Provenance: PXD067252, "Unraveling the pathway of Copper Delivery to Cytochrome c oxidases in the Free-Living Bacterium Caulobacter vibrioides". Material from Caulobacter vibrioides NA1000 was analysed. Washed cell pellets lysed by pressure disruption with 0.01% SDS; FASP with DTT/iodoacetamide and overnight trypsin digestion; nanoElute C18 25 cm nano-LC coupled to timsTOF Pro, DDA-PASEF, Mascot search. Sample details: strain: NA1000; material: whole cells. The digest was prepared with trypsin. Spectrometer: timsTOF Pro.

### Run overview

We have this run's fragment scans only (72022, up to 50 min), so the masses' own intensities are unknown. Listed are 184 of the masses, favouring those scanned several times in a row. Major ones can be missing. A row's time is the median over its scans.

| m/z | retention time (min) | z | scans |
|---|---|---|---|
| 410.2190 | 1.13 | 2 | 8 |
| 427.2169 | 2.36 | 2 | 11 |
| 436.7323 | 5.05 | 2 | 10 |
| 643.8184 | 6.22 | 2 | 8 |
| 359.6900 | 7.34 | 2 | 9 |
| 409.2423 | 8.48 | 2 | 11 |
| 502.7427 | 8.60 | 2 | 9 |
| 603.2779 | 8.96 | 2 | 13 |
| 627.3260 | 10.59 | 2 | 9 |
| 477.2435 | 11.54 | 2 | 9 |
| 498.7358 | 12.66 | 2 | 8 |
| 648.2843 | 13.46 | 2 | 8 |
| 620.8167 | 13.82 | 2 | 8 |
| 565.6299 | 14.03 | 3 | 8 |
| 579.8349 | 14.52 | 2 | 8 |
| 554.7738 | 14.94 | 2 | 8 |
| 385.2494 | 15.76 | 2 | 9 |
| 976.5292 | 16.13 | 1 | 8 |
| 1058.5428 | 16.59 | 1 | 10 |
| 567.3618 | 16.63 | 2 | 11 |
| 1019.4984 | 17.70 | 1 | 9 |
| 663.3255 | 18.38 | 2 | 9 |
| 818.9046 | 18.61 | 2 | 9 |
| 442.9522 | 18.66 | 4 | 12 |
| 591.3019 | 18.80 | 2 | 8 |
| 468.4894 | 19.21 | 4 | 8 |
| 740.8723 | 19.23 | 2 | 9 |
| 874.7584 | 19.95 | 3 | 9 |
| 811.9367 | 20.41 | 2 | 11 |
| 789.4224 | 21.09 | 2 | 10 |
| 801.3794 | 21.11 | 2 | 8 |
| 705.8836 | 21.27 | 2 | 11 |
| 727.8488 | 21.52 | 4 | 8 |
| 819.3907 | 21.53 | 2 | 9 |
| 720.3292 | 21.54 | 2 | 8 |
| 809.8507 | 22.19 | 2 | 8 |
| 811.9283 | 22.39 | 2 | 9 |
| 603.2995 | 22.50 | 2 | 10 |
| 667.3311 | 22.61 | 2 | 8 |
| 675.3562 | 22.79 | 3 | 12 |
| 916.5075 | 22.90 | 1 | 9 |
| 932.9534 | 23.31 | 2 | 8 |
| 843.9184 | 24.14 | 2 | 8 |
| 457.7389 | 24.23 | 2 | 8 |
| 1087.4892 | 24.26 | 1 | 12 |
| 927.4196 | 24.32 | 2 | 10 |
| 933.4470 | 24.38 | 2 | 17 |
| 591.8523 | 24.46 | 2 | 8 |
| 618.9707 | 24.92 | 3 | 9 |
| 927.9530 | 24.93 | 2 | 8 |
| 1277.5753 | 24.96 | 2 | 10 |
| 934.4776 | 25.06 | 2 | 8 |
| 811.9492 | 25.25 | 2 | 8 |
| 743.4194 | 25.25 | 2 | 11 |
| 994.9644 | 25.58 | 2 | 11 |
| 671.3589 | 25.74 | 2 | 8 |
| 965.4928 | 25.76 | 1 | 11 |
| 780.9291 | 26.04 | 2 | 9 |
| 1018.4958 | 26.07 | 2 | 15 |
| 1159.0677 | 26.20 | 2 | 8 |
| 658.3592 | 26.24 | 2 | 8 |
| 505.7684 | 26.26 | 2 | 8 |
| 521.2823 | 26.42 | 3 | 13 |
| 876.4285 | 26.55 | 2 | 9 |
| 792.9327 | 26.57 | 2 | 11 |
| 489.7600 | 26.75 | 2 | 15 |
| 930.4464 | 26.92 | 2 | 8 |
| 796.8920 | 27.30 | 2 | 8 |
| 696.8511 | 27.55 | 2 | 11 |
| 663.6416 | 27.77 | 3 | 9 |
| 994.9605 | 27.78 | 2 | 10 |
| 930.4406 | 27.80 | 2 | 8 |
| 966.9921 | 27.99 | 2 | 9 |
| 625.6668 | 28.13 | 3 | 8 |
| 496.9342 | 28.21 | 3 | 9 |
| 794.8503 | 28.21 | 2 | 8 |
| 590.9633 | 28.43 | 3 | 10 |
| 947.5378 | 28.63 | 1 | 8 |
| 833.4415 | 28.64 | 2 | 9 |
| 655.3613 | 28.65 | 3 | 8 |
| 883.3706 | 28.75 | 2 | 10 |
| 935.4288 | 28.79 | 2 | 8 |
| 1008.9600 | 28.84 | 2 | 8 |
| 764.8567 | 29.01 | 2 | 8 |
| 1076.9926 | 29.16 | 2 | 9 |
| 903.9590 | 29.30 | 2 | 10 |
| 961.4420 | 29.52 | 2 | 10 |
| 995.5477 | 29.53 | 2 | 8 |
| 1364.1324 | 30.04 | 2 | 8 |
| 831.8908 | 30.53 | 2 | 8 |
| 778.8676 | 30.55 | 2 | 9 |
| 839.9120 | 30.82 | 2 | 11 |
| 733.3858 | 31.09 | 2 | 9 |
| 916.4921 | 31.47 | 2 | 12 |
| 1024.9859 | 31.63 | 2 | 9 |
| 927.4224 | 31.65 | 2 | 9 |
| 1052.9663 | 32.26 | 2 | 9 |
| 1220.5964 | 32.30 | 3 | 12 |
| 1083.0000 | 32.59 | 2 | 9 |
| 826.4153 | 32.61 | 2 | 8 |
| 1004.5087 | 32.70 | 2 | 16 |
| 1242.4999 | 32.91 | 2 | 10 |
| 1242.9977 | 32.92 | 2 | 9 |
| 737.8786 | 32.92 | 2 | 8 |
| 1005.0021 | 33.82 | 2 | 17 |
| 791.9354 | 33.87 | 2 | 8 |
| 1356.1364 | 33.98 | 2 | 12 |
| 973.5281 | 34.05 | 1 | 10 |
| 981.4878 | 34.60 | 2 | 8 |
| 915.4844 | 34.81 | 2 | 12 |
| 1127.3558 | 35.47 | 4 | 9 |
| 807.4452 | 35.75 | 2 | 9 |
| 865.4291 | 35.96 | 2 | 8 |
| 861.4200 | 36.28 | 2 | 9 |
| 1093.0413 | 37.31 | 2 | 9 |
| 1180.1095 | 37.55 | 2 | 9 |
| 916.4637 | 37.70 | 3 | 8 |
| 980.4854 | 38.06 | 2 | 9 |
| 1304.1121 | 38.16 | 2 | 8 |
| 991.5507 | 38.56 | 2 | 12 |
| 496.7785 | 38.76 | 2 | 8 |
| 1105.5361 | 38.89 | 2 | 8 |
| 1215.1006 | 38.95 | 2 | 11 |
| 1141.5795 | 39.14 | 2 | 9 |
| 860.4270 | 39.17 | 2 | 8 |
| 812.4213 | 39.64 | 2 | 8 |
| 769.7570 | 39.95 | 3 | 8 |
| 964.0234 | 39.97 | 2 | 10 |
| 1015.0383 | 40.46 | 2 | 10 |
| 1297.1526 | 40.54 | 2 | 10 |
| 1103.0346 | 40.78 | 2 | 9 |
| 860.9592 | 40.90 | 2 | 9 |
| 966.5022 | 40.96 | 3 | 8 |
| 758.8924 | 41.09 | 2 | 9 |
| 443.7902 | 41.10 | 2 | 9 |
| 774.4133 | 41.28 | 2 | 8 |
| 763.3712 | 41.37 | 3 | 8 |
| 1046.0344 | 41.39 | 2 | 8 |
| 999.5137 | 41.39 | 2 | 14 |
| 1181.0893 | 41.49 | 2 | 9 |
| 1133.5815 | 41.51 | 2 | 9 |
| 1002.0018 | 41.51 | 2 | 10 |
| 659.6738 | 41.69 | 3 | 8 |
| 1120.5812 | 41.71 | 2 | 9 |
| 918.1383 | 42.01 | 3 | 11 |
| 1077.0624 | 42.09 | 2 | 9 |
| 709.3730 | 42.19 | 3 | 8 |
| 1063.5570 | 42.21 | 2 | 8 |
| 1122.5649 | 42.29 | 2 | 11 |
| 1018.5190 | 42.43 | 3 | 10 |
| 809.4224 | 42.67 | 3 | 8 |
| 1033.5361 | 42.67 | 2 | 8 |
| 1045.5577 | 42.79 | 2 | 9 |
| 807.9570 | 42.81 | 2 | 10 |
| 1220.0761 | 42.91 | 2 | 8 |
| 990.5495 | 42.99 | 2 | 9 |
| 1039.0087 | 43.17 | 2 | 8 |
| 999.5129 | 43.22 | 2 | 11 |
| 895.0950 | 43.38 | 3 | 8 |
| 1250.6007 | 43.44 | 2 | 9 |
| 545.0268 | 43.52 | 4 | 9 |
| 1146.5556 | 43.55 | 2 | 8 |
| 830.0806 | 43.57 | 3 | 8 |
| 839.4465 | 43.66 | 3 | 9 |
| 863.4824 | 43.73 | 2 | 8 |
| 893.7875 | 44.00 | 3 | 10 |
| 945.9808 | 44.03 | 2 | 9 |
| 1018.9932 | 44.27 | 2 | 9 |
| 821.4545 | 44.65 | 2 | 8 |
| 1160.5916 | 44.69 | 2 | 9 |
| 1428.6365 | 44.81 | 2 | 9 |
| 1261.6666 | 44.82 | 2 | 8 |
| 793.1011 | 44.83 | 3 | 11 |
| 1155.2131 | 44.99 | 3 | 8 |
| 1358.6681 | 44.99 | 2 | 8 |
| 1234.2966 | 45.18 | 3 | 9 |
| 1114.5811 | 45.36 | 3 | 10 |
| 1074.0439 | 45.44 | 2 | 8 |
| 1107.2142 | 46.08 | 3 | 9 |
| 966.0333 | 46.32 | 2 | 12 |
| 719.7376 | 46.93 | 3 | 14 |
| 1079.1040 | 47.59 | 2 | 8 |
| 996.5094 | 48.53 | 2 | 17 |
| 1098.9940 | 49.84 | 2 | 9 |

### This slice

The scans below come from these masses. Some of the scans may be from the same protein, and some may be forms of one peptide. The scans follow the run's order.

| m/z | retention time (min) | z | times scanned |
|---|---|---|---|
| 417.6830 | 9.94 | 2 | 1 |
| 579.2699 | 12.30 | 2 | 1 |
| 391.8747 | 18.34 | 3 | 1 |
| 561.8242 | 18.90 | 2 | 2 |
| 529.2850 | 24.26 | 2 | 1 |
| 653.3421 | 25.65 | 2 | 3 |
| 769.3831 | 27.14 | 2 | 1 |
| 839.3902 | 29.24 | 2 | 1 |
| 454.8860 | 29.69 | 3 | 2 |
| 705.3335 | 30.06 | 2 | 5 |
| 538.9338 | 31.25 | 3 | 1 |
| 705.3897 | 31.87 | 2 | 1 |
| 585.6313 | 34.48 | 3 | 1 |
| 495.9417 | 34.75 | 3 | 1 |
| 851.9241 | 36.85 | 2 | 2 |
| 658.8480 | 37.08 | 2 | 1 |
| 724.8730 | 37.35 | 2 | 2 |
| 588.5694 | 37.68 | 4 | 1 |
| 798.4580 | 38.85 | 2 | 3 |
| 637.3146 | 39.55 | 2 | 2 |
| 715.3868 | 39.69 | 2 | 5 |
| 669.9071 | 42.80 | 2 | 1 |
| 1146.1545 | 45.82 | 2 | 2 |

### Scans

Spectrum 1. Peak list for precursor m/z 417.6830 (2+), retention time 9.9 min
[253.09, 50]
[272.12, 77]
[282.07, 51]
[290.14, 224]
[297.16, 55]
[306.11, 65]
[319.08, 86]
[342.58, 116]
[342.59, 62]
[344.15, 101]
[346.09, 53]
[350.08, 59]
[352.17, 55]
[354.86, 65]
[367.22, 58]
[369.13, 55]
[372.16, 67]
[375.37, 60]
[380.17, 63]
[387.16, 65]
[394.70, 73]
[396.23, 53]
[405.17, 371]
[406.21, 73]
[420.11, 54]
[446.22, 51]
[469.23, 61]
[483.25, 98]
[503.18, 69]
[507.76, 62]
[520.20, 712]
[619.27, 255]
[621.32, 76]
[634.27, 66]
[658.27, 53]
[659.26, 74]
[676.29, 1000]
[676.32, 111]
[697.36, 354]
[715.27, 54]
Best candidate: SAGVDDDR (99%)
From: Chemotaxis motB protein (CCNA_01644, A0A0H3C8L1)
Annotated peaks:
290.14,y(2)
346.09,DDD internal
387.16,y(3)-18
405.17,y(3)
520.20,y(4)
619.27,y(5)
658.27,y(6)-18
659.26,y(6)-17
676.29,y(6)

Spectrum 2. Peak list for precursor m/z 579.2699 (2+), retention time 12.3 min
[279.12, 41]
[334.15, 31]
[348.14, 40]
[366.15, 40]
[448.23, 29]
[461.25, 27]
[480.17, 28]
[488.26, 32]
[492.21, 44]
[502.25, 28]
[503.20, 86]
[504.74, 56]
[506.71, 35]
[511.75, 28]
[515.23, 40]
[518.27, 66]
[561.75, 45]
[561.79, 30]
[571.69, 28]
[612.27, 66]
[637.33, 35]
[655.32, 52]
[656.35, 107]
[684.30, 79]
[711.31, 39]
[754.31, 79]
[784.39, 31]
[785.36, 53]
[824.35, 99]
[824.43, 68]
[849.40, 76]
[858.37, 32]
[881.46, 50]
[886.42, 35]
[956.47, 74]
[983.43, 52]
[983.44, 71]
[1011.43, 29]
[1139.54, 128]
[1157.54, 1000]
Best candidate: GGGHGHHGGAWK (99%)
From: Chemotaxis motB protein (CCNA_01644, A0A0H3C8L1)
Annotated peaks:
348.14,b(5)-18
366.15,b(5)
461.25,y(4)
503.20,b(6)
518.27,y(5)
655.32,y(6)
754.31,b(9)
849.40,y(8)
983.43,a(11)
1011.43,b(11)

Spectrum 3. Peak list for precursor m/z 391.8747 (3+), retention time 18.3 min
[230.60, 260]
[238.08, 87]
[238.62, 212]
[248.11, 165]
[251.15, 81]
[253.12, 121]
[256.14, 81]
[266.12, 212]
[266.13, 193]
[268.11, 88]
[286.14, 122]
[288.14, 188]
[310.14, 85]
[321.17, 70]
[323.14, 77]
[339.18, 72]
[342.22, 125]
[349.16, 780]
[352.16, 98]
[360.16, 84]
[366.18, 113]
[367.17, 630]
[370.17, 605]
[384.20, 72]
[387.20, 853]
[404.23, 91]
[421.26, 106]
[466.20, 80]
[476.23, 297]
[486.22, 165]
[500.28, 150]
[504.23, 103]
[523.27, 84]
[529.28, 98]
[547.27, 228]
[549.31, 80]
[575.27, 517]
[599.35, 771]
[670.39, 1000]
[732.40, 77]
Best candidate: HGATHAVIPDR (99%)
From: UDP-N-acetylglucosamine 1-carboxyvinyltransferase (murA, B8GZB1)
Annotated peaks:
248.11,b(3)-18
266.12,b(3)
288.14,b(6)^2
339.18,a(4)
349.16,b(4)-18
367.17,b(4)
370.17,y(3)-17
387.20,y(3)
404.23,y(7)^2
421.26,HAVI internal
486.22,b(5)-18
500.28,y(4)
504.23,b(5)
547.27,a(6)
575.27,b(6)
599.35,y(5)
670.39,y(6)

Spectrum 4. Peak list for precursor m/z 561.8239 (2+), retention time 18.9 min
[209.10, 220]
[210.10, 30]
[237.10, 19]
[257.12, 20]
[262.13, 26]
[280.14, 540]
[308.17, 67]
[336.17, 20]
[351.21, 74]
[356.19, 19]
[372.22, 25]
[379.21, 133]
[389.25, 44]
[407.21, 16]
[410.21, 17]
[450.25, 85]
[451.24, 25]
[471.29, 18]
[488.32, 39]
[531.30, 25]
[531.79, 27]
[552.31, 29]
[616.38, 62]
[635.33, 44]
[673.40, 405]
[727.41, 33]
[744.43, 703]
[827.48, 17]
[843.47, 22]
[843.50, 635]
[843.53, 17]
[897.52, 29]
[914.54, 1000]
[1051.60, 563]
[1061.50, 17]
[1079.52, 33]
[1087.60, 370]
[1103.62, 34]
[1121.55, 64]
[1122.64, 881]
Best candidate: AHAVAGQVLTR (99%)
From: PDZ domain family protein (CCNA_00150, A0A0H3C2W3)
Annotated peaks:
209.10,b(2)
257.12,AGQ internal
262.13,b(3)-18
280.14,b(3)
308.17,HAV internal
351.21,a(4)
372.22,y(3)-17
379.21,b(4)
389.25,y(3)
450.25,b(5)
471.29,y(4)-17
488.32,y(4)
616.38,y(5)
635.33,b(7)
673.40,y(6)
727.41,y(7)-17
744.43,y(7)
843.50,y(8)
897.52,y(9)-17
914.54,y(9)
1051.60,y(10)
1122.64,parent

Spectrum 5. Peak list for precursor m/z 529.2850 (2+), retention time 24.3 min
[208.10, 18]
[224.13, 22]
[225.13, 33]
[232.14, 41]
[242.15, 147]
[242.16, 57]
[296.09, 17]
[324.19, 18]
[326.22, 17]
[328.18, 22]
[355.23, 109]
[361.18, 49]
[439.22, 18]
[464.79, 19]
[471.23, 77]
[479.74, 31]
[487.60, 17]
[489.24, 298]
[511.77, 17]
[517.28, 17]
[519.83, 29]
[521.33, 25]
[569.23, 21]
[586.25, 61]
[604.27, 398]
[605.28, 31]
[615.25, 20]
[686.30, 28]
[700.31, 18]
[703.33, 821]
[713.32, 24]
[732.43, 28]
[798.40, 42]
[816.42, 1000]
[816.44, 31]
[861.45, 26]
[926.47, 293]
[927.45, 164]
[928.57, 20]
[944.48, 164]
Best candidate: IQLVDQEGR (99%)
From: Chemotaxis motB protein (CCNA_01644, A0A0H3C8L1)
Annotated peaks:
225.13,b(2)-17
232.14,y(2)
242.15,b(2)
355.23,b(3)
361.18,y(3)
471.23,y(4)-18
489.24,y(4)
604.27,y(5)
686.30,y(6)-17
703.33,y(6)
816.42,y(7)
926.47,y(8)-18
927.45,y(8)-17
944.48,y(8)

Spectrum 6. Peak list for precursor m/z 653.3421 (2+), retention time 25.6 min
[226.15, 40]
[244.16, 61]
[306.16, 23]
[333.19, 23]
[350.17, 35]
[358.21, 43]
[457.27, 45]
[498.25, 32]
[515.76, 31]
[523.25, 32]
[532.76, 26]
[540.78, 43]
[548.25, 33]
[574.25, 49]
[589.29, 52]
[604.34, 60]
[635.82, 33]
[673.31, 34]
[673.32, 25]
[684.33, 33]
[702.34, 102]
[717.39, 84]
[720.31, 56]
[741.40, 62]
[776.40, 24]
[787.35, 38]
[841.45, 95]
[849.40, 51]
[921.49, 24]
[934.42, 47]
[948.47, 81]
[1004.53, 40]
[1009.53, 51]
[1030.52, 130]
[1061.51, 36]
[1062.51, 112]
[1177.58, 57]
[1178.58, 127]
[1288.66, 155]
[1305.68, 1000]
Best candidate: KFGMTHFVNPK (99%)
From: S-(hydroxymethyl)glutathione dehydrogenase (CCNA_02601, A0A0H3CCJ0)
Annotated peaks:
226.15,y(2)-18
244.16,y(2)
333.19,b(3)
358.21,y(3)
457.27,y(4)
515.76,y(9)^2
523.25,b(9)-17^2
548.25,b(5)-17
589.29,y(10)^2
604.34,y(5)
684.33,b(6)-18
702.34,b(6)
741.40,y(6)
849.40,b(7)
948.47,b(8)
1030.52,y(9)
1062.51,b(9)
1177.58,y(10)
1305.68,parent

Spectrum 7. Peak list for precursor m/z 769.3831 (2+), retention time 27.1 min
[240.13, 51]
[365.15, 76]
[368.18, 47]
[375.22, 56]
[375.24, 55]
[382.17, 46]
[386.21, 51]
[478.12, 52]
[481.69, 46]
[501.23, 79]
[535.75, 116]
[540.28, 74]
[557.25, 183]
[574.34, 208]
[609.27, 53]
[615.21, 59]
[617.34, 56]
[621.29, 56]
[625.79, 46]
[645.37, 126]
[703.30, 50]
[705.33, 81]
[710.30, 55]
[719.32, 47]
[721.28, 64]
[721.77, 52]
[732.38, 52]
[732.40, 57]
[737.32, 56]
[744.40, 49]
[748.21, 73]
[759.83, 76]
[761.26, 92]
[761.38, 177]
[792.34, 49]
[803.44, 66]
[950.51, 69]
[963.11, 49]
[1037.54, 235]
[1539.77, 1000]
Best candidate: KEQDSFASAAQSLR (99%)
From: Chemotaxis motB protein (CCNA_01644, A0A0H3C8L1)
Annotated peaks:
240.13,b(2)-18
375.24,y(3)
386.21,b(3)
501.23,b(4)
574.34,y(5)
625.79,b(12)^2
645.37,y(6)
705.33,y(13)^2
732.40,y(7)
803.44,y(8)
950.51,y(9)
1037.54,y(10)

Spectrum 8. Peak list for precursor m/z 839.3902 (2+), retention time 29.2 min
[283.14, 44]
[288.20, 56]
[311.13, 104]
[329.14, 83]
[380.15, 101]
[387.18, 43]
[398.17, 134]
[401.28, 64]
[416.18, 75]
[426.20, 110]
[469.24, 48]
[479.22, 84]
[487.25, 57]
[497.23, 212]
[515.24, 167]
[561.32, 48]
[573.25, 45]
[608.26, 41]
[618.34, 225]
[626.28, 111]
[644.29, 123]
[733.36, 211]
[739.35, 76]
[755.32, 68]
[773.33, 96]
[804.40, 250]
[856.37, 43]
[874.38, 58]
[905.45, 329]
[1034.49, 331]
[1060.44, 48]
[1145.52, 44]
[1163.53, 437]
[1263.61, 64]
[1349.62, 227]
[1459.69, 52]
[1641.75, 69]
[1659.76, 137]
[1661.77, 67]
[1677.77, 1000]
Best candidate: EAGASVEETADGC(cam)IIR (99%)
From: UDP-N-acetylglucosamine 1-carboxyvinyltransferase (murA, B8GZB1)
Annotated peaks:
288.20,y(2)
311.13,b(4)-18
329.14,b(4)
398.17,b(5)-18
401.28,y(3)
416.18,b(5)
487.25,a(6)
497.23,b(6)-18
515.24,b(6)
561.32,y(4)
618.34,y(5)
626.28,b(7)-18
644.29,b(7)
733.36,y(6)
739.35,y(14)^2
755.32,b(8)-18
773.33,b(8)
804.40,y(7)
856.37,b(9)-18
905.45,y(8)
1034.49,y(9)
1060.44,b(11)
1145.52,y(10)-18
1163.53,y(10)
1349.62,y(12)
1459.69,y(14)-18
1677.77,parent

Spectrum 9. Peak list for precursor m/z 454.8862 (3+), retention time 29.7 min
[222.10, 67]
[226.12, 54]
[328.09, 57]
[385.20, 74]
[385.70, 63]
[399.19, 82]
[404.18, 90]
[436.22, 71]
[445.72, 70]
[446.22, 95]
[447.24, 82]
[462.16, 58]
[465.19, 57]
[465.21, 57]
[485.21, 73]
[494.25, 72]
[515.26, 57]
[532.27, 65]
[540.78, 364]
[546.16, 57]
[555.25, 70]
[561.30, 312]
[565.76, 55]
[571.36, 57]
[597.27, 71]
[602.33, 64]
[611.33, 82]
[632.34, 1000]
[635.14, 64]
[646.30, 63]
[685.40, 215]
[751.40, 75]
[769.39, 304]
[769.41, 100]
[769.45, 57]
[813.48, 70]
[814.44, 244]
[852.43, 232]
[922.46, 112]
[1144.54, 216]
Best candidate: AFDLM(ox)HAGESIR (99%)
From: S-(hydroxymethyl)glutathione dehydrogenase (CCNA_02601, A0A0H3CCJ0)
Annotated peaks:
385.20,y(7)^2
515.26,y(9)^2
561.30,y(5)
632.34,y(6)
646.30,y(11)^2
751.40,y(7)-18
769.39,y(7)
852.43,y(8)-64
1144.54,y(10)

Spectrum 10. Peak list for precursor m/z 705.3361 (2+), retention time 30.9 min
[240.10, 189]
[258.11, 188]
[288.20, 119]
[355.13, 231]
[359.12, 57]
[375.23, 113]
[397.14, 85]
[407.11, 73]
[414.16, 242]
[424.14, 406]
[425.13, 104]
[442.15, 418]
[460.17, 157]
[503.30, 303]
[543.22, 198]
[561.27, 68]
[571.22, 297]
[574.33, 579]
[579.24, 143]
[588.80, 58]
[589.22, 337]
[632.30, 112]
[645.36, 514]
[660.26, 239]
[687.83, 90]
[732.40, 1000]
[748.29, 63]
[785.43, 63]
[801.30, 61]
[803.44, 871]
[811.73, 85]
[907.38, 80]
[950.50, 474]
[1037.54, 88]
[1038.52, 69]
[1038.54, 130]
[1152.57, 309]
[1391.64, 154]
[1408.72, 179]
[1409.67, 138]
Against scan 7, this peptide measures about 128.09 Da lighter. The peaks in common include scan 7's y(3), y(5), y(6), y(7), y(8), y(9) and y(10). Shifted by that mass: that scan's b(3) to 258.11 (b(2) here).
Best candidate: EQDSFASAAQSLR (99%)
From: Chemotaxis motB protein (CCNA_01644, A0A0H3C8L1)
Annotated peaks:
240.10,b(2)-18
258.11,b(2)
288.20,y(2)
355.13,b(3)-18
375.23,y(3)
442.15,b(4)-18
460.17,b(4)
503.30,y(4)
574.33,y(5)
589.22,b(5)-18
632.30,y(12)-17^2
645.36,y(6)
660.26,b(6)-18
732.40,y(7)
785.43,y(8)-18
803.44,y(8)
907.38,b(9)
950.50,y(9)
1037.54,y(10)
1152.57,y(11)
1409.67,parent

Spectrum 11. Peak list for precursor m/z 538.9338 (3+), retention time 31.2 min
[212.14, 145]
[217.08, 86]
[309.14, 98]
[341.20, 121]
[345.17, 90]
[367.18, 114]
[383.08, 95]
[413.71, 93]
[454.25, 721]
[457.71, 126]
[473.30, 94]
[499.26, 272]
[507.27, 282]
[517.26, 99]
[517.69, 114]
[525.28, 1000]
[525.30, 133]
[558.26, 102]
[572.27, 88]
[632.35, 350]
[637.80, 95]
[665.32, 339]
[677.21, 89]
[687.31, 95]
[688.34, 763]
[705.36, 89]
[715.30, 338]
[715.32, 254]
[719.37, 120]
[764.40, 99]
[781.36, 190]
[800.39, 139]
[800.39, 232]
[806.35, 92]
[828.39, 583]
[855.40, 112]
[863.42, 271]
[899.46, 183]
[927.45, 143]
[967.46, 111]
Best candidate: IDLHEGYVYAQ(-nh3)APR (35%) / something unlisted (65%)
From: UDP-N-acetylglucosamine 1-carboxyvinyltransferase (murA, B8GZB1), if the peptide is right
Annotated peaks:
454.25,y(4)
525.28,y(5)
572.27,b(10)-18^2
665.32,b(6)
688.34,y(6)
800.39,a(7)
828.39,b(7)
899.46,a(8)
927.45,b(8)

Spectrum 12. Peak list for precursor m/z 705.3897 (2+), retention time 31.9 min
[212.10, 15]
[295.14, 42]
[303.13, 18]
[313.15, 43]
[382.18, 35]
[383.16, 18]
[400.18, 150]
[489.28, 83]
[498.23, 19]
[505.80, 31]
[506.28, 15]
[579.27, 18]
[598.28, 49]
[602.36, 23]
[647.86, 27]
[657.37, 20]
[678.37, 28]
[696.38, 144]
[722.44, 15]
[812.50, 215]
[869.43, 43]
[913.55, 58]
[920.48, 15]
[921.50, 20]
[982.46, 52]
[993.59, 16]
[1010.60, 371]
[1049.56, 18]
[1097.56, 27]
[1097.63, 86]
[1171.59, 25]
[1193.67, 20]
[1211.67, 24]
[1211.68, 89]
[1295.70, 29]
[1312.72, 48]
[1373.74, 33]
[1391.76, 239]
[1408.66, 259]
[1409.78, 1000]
Best candidate: no confident match

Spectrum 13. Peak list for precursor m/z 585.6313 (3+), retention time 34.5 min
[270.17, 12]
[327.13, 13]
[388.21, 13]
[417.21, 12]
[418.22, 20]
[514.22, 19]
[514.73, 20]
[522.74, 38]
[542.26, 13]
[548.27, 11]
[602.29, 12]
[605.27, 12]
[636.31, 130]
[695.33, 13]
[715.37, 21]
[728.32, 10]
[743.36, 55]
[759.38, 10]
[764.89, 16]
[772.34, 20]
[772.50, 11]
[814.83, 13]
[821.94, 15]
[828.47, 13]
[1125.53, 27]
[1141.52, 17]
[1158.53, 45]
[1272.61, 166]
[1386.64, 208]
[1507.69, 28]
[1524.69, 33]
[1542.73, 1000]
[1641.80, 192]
Best candidate: IVGVDINPDREEWGR (99%)
From: S-(hydroxymethyl)glutathione dehydrogenase (CCNA_02601, A0A0H3CCJ0)
Annotated peaks:
327.13,NPD internal
418.22,y(3)
514.22,y(8)-17^2
514.73,y(8)-17^2 isotope
522.74,y(8)^2
636.31,y(10)^2
743.36,y(12)^2
1158.53,y(9)
1386.64,y(11)
1542.73,y(13)
1641.80,y(14)

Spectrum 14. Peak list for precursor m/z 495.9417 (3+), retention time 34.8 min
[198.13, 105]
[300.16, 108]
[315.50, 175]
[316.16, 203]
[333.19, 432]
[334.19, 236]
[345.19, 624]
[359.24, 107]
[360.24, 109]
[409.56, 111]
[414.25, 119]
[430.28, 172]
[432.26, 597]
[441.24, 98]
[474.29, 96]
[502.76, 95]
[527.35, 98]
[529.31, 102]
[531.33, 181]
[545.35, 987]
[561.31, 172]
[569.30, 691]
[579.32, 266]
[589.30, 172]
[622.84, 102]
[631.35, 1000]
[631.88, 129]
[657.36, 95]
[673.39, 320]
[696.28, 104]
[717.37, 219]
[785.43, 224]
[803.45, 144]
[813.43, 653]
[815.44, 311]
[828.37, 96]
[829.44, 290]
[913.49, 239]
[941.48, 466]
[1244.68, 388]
Best candidate: (pyro)-EISTRPFQLVTGR (70%) / something unlisted (30%)
From: S-(hydroxymethyl)glutathione dehydrogenase (CCNA_02601, A0A0H3CCJ0), if the peptide is right
Annotated peaks:
316.16,y(3)-17
333.19,y(3)
345.19,STR internal
414.25,y(4)-18
432.26,y(4)
545.35,y(5)
569.30,b(5)
579.32,y(10)-17^2
622.84,y(11)-17^2
631.35,y(11)^2
673.39,y(6)
785.43,a(7)
803.45,y(7)-17
813.43,b(7)
913.49,a(8)
941.48,b(8)
1244.68,y(11)-17

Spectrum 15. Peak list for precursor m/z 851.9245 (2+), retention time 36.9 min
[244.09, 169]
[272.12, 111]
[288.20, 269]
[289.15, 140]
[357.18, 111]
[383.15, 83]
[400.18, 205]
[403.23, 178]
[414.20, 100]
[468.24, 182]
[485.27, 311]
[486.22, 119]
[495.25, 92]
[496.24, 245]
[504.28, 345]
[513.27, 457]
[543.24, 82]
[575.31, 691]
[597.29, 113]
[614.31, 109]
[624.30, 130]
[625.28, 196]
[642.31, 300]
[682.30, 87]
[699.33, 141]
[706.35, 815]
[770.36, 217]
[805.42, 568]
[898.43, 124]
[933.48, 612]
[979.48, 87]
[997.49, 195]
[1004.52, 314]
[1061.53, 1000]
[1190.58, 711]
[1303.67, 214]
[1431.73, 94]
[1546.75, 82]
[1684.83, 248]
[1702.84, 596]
Best candidate: GVDQLEGAQVMATDLR (99%)
From: UDP-N-acetylglucosamine 1-carboxyvinyltransferase (murA, B8GZB1)
Annotated peaks:
244.09,DQ internal
272.12,b(3)
288.20,y(2)
357.18,DQL internal
383.15,b(4)-17
400.18,b(4)
403.23,y(3)
485.27,a(5)
486.22,DQLE internal
495.25,b(5)-18
496.24,b(5)-17
504.28,y(4)
513.27,b(5)
575.31,y(5)
614.31,a(6)
624.30,b(6)-18
625.28,b(6)-17
642.31,b(6)
682.30,b(7)-17
699.33,b(7)
706.35,y(6)
770.36,b(8)
805.42,y(7)
898.43,b(9)
933.48,y(8)
979.48,b(10)-18
997.49,b(10)
1004.52,y(9)
1061.53,y(10)
1190.58,y(11)
1303.67,y(12)
1431.73,y(13)
1546.75,y(14)
1702.84,parent

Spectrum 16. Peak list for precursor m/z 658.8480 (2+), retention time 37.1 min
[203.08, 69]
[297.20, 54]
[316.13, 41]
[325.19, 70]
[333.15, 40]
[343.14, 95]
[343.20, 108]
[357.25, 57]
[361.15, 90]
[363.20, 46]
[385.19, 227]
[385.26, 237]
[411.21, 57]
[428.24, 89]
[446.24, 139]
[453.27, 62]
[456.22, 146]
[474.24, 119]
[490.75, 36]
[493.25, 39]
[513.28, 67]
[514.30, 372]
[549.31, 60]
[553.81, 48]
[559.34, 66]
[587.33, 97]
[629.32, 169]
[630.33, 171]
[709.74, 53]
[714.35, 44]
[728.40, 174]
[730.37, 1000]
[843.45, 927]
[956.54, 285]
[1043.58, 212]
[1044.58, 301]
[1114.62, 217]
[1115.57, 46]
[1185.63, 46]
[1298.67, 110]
Best candidate: MAASLLTDEPLR (99%)
From: UDP-N-acetylglucosamine 1-carboxyvinyltransferase (murA, B8GZB1)
Annotated peaks:
203.08,b(2)
343.14,b(4)-18
343.20,AASL internal
361.15,b(4)
385.26,y(3)
456.22,b(5)-18
474.24,b(5)
513.28,y(9)-18^2
514.30,y(4)
587.33,b(6)
629.32,y(5)
730.37,y(6)
843.45,y(7)
956.54,y(8)
1043.58,y(9)
1114.62,y(10)
1185.63,y(11)

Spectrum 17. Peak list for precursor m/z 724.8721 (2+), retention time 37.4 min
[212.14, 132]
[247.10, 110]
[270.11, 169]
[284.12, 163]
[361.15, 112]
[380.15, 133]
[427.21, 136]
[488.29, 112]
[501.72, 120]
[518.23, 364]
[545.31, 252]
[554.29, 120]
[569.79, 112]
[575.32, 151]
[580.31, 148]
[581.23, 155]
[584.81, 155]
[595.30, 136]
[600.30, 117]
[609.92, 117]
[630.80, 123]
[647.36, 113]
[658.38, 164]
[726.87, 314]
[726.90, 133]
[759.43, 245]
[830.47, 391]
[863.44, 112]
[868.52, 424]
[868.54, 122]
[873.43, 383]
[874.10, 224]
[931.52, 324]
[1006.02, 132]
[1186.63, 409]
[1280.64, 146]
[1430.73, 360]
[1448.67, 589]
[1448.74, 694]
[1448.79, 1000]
Best candidate: PADAYTAAILGTER (90%)
From: PDZ domain family protein (CCNA_00150, A0A0H3C2W3)
Annotated peaks:
284.12,b(3)
518.23,b(5)
575.32,y(5)
759.43,y(7)
830.47,y(8)
931.52,y(9)
1280.64,y(12)
1448.74,parent

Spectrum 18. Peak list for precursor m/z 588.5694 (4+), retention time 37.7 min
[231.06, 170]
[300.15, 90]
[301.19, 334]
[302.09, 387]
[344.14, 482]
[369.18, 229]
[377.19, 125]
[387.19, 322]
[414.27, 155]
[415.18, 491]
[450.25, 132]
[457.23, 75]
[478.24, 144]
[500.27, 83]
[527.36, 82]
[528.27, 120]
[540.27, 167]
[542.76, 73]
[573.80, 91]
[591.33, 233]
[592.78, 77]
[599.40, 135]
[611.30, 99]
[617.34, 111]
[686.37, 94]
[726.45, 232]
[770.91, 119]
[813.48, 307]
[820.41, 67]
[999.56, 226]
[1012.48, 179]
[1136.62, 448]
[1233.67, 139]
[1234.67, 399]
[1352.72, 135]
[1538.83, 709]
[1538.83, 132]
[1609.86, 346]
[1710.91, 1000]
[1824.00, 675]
Best candidate: LDDAIITAPAHPHWSGAALIGPK (99%)
From: PDZ domain family protein (CCNA_00150, A0A0H3C2W3)
Annotated peaks:
231.06,DD internal
300.15,DAI internal
301.19,y(3)
344.14,b(3)
377.19,APAH internal
387.19,a(4)
414.27,y(4)
415.18,b(4)
500.27,a(5)
527.36,y(5)
528.27,b(5)
540.27,PAHPH internal
617.34,y(12)^2
726.45,y(8)
813.48,y(9)
999.56,y(10)
1136.62,y(11)
1233.67,y(12)
1538.83,y(15)
1609.86,y(16)
1710.91,y(17)
1824.00,y(18)

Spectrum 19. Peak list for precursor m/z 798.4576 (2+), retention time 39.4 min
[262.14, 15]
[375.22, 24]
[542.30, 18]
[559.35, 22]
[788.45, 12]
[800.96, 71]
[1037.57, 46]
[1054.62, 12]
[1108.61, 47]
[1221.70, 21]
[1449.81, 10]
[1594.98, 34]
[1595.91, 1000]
Best candidate: LSNARPGLIDALLDK (90%)
From: UDP-N-acetylglucosamine 1-carboxyvinyltransferase (murA, B8GZB1)
Annotated peaks:
262.14,y(2)
375.22,y(3)
542.30,b(5)
559.35,y(5)
1037.57,b(10)
1054.62,y(10)
1108.61,b(11)
1221.70,b(12)
1449.81,b(14)
1595.91,parent

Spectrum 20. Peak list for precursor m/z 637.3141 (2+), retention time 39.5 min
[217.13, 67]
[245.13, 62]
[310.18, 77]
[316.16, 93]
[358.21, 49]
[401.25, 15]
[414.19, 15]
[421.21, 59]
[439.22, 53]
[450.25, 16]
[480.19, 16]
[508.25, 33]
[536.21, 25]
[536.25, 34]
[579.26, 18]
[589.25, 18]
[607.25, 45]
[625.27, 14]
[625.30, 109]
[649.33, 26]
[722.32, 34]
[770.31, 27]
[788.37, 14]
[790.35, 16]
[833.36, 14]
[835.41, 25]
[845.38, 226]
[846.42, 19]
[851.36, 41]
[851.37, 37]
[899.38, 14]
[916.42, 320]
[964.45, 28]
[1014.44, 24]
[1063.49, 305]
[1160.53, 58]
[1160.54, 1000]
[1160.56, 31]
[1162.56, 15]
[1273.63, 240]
Best candidate: IPFAGYWEYK (99%)
From: PDZ domain family protein (CCNA_00150, A0A0H3C2W3)
Annotated peaks:
217.13,PF-28 internal
245.13,PF internal
310.18,y(2)
316.16,PFA internal
358.21,b(3)
414.19,y(6)-18^2
421.21,y(3)-18
439.22,y(3)
536.21,GYWE internal
625.30,y(4)
649.33,b(6)
835.41,b(7)
845.38,y(6)
899.38,y(7)-17
916.42,y(7)
964.45,b(8)
1063.49,y(8)
1160.54,y(9)
1273.63,parent

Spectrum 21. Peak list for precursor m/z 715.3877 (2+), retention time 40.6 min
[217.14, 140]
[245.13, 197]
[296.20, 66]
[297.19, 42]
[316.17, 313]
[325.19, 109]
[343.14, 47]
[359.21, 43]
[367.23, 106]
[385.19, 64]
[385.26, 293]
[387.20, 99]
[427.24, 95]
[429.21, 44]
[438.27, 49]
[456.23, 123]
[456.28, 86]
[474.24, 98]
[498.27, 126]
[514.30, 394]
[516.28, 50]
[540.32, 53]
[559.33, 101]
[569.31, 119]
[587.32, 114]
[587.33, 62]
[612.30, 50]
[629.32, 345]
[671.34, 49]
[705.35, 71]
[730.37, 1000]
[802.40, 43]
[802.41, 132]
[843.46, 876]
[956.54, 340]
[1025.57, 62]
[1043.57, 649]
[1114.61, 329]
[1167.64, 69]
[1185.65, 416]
Compared with scan 16, this peptide measures about 113.08 Da heavier. Shared peaks include that scan's y(4), y(5), y(6), y(7), y(8), y(9), y(10) and y(11). Shifted by that mass: scan 16's b(2) to 316.17 (b(3) here), b(4) to 474.24 (b(5) here), b(5) to 587.32 (b(6) here).
Best candidate: LMAASLLTDEPLR (99%)
From: UDP-N-acetylglucosamine 1-carboxyvinyltransferase (murA, B8GZB1)
Annotated peaks:
217.14,a(2)
245.13,b(2)
316.17,b(3)
359.21,a(4)
385.26,y(3)
387.20,b(4)
456.23,b(5)-18
474.24,b(5)
514.30,y(4)
559.33,a(6)
569.31,b(6)-18
587.32,b(6)
612.30,y(5)-17
629.32,y(5)
730.37,y(6)
843.46,y(7)
956.54,y(8)
1025.57,y(9)-18
1043.57,y(9)
1114.61,y(10)
1167.64,y(11)-18
1185.65,y(11)

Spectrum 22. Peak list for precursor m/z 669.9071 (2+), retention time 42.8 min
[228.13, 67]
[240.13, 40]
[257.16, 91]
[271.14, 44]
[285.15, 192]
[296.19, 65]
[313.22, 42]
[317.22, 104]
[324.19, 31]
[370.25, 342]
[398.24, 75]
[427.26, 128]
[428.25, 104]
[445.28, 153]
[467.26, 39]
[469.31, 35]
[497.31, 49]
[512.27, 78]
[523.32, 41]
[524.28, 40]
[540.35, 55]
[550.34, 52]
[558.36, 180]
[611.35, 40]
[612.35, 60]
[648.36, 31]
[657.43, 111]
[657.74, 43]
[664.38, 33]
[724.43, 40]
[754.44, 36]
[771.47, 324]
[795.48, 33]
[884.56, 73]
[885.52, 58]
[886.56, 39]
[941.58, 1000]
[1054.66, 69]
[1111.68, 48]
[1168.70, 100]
Best candidate: GLGGIGLNVIQGLK (50%) / GLGGIGLNVLQGLK (50%)
Leucine and isoleucine cannot be told apart here.
From: S-(hydroxymethyl)glutathione dehydrogenase (CCNA_02601, A0A0H3CCJ0)
Annotated peaks for the first candidate:
228.13,b(3)
257.16,a(4)
285.15,b(4)
317.22,y(3)
370.25,a(5)
398.24,b(5)
427.26,y(4)-18
428.25,y(4)-17
445.28,y(4)
550.34,b(7)-18
558.36,y(5)
657.43,y(6)
664.38,b(8)-18
754.44,y(7)-17
771.47,y(7)
884.56,y(8)
941.58,y(9)
1054.66,y(10)
1111.68,y(11)
1168.70,y(12)

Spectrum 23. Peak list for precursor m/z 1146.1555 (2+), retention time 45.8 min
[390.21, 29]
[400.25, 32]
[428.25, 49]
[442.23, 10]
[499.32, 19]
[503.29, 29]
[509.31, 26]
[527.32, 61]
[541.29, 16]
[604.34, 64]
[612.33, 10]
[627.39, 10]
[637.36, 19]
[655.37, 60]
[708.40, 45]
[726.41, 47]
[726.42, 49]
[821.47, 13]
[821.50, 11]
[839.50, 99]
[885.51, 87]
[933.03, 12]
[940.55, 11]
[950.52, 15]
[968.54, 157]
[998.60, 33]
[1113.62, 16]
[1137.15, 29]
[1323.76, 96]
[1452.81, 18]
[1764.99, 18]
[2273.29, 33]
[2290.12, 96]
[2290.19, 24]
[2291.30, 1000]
Best candidate: SGLGLVQALEPLDLPAITLGSAR (99%)
From: PDZ domain family protein (CCNA_00150, A0A0H3C2W3)
Annotated peaks:
390.21,y(4)
400.25,a(5)
428.25,b(5)
499.32,a(6)
503.29,y(5)
509.31,b(6)-18
527.32,b(6)
604.34,y(6)
637.36,b(7)-18
655.37,b(7)
708.40,b(8)-18
726.42,b(8)
821.50,b(9)-18
839.50,b(9)
885.51,y(9)
940.55,a(10)
950.52,b(10)-18
968.54,b(10)
998.60,y(10)
1113.62,y(11)
1137.15,parent-18^2
1323.76,y(13)
1452.81,y(14)
1764.99,y(17)
2291.30,parent

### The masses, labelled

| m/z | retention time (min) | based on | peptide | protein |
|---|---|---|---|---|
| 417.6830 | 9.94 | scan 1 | SAGVDDDR | Chemotaxis motB protein (A0A0H3C8L1) |
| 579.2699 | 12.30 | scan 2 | GGGHGHHGGAWK | Chemotaxis motB protein (A0A0H3C8L1) |
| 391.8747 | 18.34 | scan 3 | HGATHAVIPDR | murA |
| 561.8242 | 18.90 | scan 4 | AHAVAGQVLTR | PDZ domain family protein (A0A0H3C2W3) |
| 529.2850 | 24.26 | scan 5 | IQLVDQEGR | Chemotaxis motB protein (A0A0H3C8L1) |
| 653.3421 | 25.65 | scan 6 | KFGMTHFVNPK | S-(hydroxymethyl)glutathione dehydrogenase (A0A0H3CCJ0) |
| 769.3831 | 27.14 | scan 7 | KEQDSFASAAQSLR | Chemotaxis motB protein (A0A0H3C8L1) |
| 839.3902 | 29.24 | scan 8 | EAGASVEETADGC(cam)IIR | murA |
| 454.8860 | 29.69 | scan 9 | AFDLM(ox)HAGESIR | S-(hydroxymethyl)glutathione dehydrogenase (A0A0H3CCJ0) |
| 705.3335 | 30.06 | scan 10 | EQDSFASAAQSLR | Chemotaxis motB protein (A0A0H3C8L1) |
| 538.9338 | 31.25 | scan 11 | IDLHEGYVYAQ(-nh3)APR (only a guess) | murA, if the peptide is right |
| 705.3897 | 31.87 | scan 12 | unknown | - |
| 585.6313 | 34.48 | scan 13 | IVGVDINPDREEWGR | S-(hydroxymethyl)glutathione dehydrogenase (A0A0H3CCJ0) |
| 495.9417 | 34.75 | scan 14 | (pyro)-EISTRPFQLVTGR (uncertain) | S-(hydroxymethyl)glutathione dehydrogenase (A0A0H3CCJ0), if the peptide is right |
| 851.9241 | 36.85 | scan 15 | GVDQLEGAQVMATDLR | murA |
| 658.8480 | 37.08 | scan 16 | MAASLLTDEPLR | murA |
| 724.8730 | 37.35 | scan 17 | PADAYTAAILGTER | PDZ domain family protein (A0A0H3C2W3) |
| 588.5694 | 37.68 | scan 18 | LDDAIITAPAHPHWSGAALIGPK | PDZ domain family protein (A0A0H3C2W3) |
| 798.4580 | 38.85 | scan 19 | LSNARPGLIDALLDK | murA |
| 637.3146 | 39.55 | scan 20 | IPFAGYWEYK | PDZ domain family protein (A0A0H3C2W3) |
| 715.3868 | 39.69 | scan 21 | LMAASLLTDEPLR | murA |
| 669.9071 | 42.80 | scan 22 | GLGGIGLNVIQGLK (I or L uncertain) | S-(hydroxymethyl)glutathione dehydrogenase (A0A0H3CCJ0) |
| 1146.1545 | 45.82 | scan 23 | SGLGLVQALEPLDLPAITLGSAR | PDZ domain family protein (A0A0H3C2W3) |

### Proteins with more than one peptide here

- Scans 1, 2, 5, 7 and 10: 5 peptides of Chemotaxis motB protein (CCNA_01644, A0A0H3C8L1). These scans cover residues 17-28, 135-148, 175-183 and 250-257 of its 298 residues.
- Scans 3, 8, 15, 16, 19 and 21: 6 peptides of UDP-N-acetylglucosamine 1-carboxyvinyltransferase (murA, B8GZB1). These scans cover residues 28-40, 227-237, 256-270, 273-288 and 361-376 of its 429 residues. Scan 11 may belong here too.
- Scans 4, 17, 18, 20 and 23: 5 peptides of PDZ domain family protein (CCNA_00150, A0A0H3C2W3). These scans cover residues 40-53, 100-122 and 139-182 of its 325 residues.
- Scans 6, 9, 13 and 22: 4 peptides of S-(hydroxymethyl)glutathione dehydrogenase (CCNA_02601, A0A0H3CCJ0). These scans cover residues 194-207, 214-239 and 353-364 of its 369 residues. Scan 14 may belong here too.